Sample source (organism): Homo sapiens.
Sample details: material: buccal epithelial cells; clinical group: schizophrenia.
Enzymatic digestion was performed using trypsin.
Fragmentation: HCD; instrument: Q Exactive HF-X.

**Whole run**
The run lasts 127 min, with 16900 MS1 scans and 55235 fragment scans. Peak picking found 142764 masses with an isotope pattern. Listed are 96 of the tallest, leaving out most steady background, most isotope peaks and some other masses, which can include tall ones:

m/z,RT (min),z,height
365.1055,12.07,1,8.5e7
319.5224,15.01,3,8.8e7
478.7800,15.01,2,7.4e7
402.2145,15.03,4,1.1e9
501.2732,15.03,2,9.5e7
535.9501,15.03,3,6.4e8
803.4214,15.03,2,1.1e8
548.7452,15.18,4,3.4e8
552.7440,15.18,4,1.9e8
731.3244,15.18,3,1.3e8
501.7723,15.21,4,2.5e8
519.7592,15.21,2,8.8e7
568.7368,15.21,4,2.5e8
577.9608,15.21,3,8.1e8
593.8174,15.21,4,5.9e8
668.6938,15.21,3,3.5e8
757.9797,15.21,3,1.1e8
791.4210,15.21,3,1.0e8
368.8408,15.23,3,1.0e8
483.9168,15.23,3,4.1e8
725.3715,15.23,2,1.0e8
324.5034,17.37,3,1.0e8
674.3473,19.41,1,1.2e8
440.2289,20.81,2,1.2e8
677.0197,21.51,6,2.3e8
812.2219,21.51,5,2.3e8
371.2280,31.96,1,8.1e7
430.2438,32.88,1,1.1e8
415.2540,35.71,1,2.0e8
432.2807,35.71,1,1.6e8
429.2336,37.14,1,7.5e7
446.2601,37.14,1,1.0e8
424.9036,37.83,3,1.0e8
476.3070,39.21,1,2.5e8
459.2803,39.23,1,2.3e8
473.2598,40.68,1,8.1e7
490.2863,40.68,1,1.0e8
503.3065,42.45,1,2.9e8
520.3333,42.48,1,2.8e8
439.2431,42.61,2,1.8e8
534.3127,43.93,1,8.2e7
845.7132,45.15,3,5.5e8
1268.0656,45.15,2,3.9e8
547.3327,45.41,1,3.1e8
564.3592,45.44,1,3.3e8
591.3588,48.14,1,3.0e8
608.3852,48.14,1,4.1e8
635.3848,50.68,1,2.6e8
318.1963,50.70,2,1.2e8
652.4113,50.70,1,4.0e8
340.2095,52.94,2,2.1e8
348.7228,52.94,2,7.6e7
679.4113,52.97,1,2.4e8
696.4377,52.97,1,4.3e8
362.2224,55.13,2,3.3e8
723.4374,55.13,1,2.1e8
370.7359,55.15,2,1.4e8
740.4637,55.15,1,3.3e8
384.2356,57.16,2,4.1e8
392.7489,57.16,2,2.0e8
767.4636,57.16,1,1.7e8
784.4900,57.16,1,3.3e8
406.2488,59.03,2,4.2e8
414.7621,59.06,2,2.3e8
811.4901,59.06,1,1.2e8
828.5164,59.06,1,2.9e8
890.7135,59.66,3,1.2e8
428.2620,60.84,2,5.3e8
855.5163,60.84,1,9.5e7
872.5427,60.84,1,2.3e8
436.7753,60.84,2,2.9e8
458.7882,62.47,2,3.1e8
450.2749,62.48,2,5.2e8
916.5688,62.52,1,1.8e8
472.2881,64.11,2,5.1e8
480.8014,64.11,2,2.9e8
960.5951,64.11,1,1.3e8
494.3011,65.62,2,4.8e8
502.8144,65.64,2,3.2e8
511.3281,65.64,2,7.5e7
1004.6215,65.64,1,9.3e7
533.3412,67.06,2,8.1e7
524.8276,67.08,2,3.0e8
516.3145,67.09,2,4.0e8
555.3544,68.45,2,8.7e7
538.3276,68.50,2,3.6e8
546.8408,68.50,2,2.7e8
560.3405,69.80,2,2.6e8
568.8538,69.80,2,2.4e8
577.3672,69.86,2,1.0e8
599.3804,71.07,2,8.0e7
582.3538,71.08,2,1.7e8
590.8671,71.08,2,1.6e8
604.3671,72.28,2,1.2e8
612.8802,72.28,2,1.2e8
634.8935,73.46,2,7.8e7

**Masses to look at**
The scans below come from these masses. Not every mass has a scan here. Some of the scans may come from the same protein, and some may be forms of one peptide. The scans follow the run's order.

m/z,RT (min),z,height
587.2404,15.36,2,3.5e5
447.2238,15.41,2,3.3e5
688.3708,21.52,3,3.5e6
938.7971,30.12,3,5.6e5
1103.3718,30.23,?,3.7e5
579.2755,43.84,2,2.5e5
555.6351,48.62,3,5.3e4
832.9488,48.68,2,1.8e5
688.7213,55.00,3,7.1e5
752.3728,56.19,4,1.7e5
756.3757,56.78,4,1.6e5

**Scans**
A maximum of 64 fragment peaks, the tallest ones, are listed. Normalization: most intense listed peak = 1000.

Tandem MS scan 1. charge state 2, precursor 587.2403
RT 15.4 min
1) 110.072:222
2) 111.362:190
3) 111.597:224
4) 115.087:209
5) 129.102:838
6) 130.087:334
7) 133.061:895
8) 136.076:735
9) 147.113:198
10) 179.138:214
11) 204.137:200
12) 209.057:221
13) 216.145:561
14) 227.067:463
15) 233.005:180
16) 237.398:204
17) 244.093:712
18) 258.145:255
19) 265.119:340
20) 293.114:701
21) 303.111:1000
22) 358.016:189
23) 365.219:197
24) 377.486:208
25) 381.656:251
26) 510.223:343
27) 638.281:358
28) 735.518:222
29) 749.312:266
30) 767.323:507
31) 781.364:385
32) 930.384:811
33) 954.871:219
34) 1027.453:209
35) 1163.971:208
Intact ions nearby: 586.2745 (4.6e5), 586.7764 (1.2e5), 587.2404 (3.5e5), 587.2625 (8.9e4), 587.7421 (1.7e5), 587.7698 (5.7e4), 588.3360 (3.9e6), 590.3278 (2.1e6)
Peak labels: y1-H2O (129.102), y7 (930.384), imm(Y) (136.076), b2 (244.093), y6 (767.323), b2-NH3 (227.067), y5 (638.281), y4 (510.223), y1-NH3 (130.087), y6-H2O (749.312), y2-H2O (258.145), y1 (147.113)
Call: DQYEQM(diox)AEK
How sure: probable
From: Keratin, type I cytoskeletal 16 (KRT16, P08779) (or a close relative), a common contaminant

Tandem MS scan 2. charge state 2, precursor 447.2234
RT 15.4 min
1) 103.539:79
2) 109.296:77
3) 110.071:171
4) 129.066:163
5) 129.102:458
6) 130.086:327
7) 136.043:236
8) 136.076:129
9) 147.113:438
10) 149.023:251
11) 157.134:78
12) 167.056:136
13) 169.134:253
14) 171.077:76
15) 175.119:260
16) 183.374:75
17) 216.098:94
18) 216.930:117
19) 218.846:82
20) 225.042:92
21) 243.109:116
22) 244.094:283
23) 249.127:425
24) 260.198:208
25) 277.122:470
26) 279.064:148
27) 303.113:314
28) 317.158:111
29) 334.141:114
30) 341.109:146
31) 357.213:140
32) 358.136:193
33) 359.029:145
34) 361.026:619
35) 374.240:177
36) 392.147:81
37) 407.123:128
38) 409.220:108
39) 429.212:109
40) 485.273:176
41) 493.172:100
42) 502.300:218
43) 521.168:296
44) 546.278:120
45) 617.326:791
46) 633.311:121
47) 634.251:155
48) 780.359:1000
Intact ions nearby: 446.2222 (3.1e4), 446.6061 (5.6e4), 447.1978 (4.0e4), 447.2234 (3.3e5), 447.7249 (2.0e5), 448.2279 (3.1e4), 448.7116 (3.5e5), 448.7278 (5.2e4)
Peak labels: y6 (780.359), y5 (617.326), b2 (277.122), y1-H2O (129.102), y1 (147.113), a2 (249.127), y1-NH3 (130.086), internal M(diox)DQN (521.168), internal DQ (244.094), y4 (502.300), y2 (260.198), internal DQN (358.136), y3 (374.240), y4-NH3 (485.273), b5 (634.251), internal M(diox)D (279.064), y3-NH3 (357.213), internal M(diox)DQ (407.123), internal QN (243.109), internal DQ-CO (216.098), b3 (392.147)
Call: LM(diox)DQNLK
How sure: probable
From: Isoform 2 of Tropomyosin alpha-3 chain (TPM3, P06753-2) (or a close relative)

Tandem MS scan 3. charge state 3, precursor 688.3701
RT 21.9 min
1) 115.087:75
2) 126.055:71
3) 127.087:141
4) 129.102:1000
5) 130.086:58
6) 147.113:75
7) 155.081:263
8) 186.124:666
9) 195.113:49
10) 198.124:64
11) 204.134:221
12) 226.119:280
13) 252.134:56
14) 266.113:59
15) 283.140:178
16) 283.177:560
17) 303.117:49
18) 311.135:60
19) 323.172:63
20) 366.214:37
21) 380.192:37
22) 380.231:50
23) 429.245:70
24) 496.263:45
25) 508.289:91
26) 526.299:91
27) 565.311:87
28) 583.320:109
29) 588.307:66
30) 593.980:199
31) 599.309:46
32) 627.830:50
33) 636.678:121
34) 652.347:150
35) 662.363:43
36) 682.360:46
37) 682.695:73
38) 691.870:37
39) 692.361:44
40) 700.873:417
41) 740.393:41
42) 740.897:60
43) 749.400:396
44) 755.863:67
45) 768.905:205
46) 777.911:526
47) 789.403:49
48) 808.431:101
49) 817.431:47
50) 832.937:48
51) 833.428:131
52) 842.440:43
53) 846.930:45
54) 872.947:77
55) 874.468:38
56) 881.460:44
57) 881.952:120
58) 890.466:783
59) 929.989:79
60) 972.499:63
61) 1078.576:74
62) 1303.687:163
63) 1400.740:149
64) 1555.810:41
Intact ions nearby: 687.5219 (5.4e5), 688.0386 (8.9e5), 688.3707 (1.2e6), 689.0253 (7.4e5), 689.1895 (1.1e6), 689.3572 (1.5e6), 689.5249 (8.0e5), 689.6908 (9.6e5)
Peak labels: y1-H2O (129.102), y3-H2O (283.177), b13(2+) (749.400), b15(2+) (881.952), y14-H2O(2+) (808.431), b15-H2O(2+) (872.947), y1 (147.113), y9 (1078.576), p-NH3(3+) (682.695), b13-NH3(2+) (740.897), y1-NH3 (130.086), y14(2+) (817.431), p-H2O(3+) (682.360), y10-H2O(2+) (599.309), y12(2+) (692.361), b6-H2O (662.363), b13-H2O(2+) (740.393)
Call: LQTSLHPAHQDRLQHGPK
How sure: uncertain
From: Semenogelin-2 (SEMG2, Q02383), if the peptide is right

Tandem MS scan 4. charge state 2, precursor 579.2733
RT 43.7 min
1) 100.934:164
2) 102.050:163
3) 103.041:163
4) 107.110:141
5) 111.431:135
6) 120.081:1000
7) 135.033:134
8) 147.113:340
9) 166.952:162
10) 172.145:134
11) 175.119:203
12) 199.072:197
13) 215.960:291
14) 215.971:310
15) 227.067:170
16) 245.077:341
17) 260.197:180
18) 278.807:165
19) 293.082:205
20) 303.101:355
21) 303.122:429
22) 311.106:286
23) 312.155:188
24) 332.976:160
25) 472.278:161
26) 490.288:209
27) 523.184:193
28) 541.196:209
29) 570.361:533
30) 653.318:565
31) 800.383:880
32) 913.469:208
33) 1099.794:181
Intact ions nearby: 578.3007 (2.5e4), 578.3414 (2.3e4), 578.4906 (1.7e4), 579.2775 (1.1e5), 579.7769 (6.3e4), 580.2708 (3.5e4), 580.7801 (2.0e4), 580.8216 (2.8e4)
Peak labels: imm(F) (120.081), y6 (800.383), y5 (653.318), b2 (245.077), y1 (147.113), internal FM(diox) (311.106), internal FM(diox)ET (541.196), y4 (490.288), y7 (913.469), internal M(diox)E (293.082), y2 (260.197), b2-H2O (227.067), y4-H2O (472.278)
Call: EDIFM(diox)ETLK
How sure: probable
From: Zinc-alpha-2-glycoprotein (AZGP1, P25311)

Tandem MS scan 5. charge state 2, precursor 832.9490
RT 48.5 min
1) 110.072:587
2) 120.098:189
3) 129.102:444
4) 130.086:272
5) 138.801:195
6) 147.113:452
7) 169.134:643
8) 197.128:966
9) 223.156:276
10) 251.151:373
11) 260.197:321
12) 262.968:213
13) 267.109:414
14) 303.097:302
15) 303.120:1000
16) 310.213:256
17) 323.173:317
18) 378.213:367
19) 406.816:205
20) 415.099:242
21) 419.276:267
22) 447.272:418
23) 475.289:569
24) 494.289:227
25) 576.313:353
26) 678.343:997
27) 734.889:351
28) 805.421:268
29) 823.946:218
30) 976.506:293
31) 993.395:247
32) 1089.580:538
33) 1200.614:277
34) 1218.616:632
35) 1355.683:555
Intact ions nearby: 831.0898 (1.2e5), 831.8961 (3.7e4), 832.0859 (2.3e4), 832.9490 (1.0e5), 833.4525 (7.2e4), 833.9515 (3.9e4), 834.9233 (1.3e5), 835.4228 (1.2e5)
Peak labels: y12(2+) (678.343), b2 (197.128), a2 (169.134), y11 (1218.616), imm(H) (110.072), y4 (475.289), y12 (1355.683), y10 (1089.580), y1 (147.113), y1-H2O (129.102), b4 (447.272), internal HE (267.109), internal LH (251.151), b5 (576.313), y13(2+) (734.889), y2 (260.197), b9 (976.506), y11-H2O (1200.614), internal LH-CO (223.156), y1-NH3 (130.086), a4 (419.276), b3 (310.213), p-H2O(2+) (823.946)
Call: PVLHEGLETVDNTLK
How sure: secure
From: BPI fold-containing family A member 2 (BPIFA2, Q96DR5)

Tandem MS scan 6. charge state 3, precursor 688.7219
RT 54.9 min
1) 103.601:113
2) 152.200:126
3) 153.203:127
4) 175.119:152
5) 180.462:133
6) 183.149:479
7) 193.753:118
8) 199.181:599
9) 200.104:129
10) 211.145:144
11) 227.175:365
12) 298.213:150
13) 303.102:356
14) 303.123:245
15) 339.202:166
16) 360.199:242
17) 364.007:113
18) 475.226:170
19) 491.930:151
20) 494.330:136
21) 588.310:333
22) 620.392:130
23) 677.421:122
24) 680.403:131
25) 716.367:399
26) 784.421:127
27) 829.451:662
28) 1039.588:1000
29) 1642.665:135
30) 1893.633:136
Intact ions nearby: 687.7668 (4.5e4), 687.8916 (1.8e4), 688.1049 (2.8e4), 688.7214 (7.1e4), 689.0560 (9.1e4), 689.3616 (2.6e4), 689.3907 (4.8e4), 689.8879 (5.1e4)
Peak labels: y9 (1039.588), y7 (829.451), a2 (199.181), internal PI-CO (183.149), y6 (716.367), b2 (227.175), y5 (588.310), y3 (360.199), y4 (475.226), internal QPI (339.202), y1 (175.119), b3 (298.213), internal PI (211.145), internal AQ (200.104)
Call: IIAATIENAQPILQIDNAR
How sure: secure
From: Keratin, type I cytoskeletal 16 (KRT16, P08779) (or a close relative), a common contaminant

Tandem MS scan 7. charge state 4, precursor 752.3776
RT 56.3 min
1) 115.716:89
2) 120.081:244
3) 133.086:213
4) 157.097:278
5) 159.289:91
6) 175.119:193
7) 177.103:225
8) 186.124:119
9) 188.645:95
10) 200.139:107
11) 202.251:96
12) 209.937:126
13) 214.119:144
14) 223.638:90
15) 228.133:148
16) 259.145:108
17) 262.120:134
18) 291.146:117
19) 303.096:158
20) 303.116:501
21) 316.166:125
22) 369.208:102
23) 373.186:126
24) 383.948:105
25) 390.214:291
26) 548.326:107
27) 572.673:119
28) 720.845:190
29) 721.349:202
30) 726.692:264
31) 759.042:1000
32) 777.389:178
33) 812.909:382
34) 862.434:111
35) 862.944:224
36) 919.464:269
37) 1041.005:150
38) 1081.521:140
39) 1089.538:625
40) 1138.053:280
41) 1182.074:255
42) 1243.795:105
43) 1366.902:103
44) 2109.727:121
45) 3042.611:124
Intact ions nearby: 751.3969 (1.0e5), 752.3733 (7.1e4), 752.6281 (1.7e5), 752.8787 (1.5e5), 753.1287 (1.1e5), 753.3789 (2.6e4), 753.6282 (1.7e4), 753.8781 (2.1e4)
Peak labels: y18(3+) (759.042), y17(2+) (1089.538), y12(2+) (812.909), y18(2+) (1138.053), internal GV (157.097), y14(2+) (919.464), y17(3+) (726.692), imm(F) (120.081), a2 (177.103), y10(2+) 13C (721.349), y1 (175.119), y10(2+) (720.845), y11(2+) (777.389), y16(2+) (1041.005), internal VQ (228.133), internal NV (214.119), b3 (262.120), internal NV-CO (186.124), y13(2+) (862.434), internal VQ-CO (200.139)
Call: GFGGVQVSPPNENVAIHNPFRPW(ox)WER
How sure: outside chance
Also possible: GFGGVQVSPPNENVAIHNPFRPWW(ox)ER - outside chance; GFGGVQVSPPNENVAIH(ox)NPFRPWWER - outside chance
From: Alpha-amylase 1A (AMY1A, P0DUB6) (or a close relative), if the peptide is right

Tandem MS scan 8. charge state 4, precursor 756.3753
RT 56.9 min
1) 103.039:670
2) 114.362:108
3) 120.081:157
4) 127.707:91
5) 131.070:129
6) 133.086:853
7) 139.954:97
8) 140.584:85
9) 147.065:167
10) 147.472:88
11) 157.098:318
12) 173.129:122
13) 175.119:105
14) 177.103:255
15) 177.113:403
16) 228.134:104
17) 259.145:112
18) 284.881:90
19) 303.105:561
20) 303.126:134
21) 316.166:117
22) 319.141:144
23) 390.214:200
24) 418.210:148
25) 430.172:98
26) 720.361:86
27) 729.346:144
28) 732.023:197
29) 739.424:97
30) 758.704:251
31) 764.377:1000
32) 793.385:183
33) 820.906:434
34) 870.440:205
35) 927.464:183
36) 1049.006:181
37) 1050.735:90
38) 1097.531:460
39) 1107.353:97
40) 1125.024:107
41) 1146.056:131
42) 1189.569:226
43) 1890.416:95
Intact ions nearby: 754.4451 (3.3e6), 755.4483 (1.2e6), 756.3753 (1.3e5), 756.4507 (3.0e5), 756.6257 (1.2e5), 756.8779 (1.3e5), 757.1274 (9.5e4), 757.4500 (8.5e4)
Peak labels: y18(3+) (764.377), y17(2+) (1097.531), y12(2+) (820.906), internal GV (157.098), a2 (177.103), y19(2+) (1189.569), y13(2+) (870.440), a5 (390.214), y17(3+) (732.023), y19(3+) (793.385), y14(2+) (927.464), y16(2+) (1049.006), imm(F) (120.081), b5 (418.210), b4 (319.141), y18(2+) (1146.056), y1 (175.119), internal VQ (228.134)
Call: GFGGVQVSPPNENVAIHNPFRPW(diox)WER
How sure: outside chance
Also possible: GFGGVQVSPPNENVAIHNPFRPWW(diox)ER - outside chance
From: Alpha-amylase 1A (AMY1A, P0DUB6) (or a close relative), if the peptide is right

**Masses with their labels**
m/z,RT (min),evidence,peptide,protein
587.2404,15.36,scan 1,DQYEQM(diox)AEK,"KRT16 (or a close relative), a contaminant"
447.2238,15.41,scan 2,LM(diox)DQNLK,TPM3 (or a close relative)
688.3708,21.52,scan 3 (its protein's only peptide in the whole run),LQTSLHPAHQDRLQHGPK (uncertain),"SEMG2, if the peptide is right (rests on one peptide)"
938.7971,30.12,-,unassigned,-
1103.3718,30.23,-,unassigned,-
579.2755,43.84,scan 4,EDIFM(diox)ETLK,AZGP1
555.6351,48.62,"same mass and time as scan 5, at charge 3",PVLHEGLETVDNTLK,BPIFA2
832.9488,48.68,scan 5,PVLHEGLETVDNTLK,BPIFA2
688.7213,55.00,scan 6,IIAATIENAQPILQIDNAR,"KRT16 (or a close relative), a contaminant"
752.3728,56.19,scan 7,GFGGVQVSPPNENVAIHNPFRPW(ox)WER (only a guess),"AMY1A (or a close relative), if the peptide is right"
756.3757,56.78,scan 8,GFGGVQVSPPNENVAIHNPFRPW(diox)WER (only a guess),"AMY1A (or a close relative), if the peptide is right"

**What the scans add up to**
- Scans 1 and 6: 2 peptides of Keratin, type I cytoskeletal 16 (KRT16, P08779), a common contaminant. These scans cover residues 178-196 and 291-299 of its 473 residues.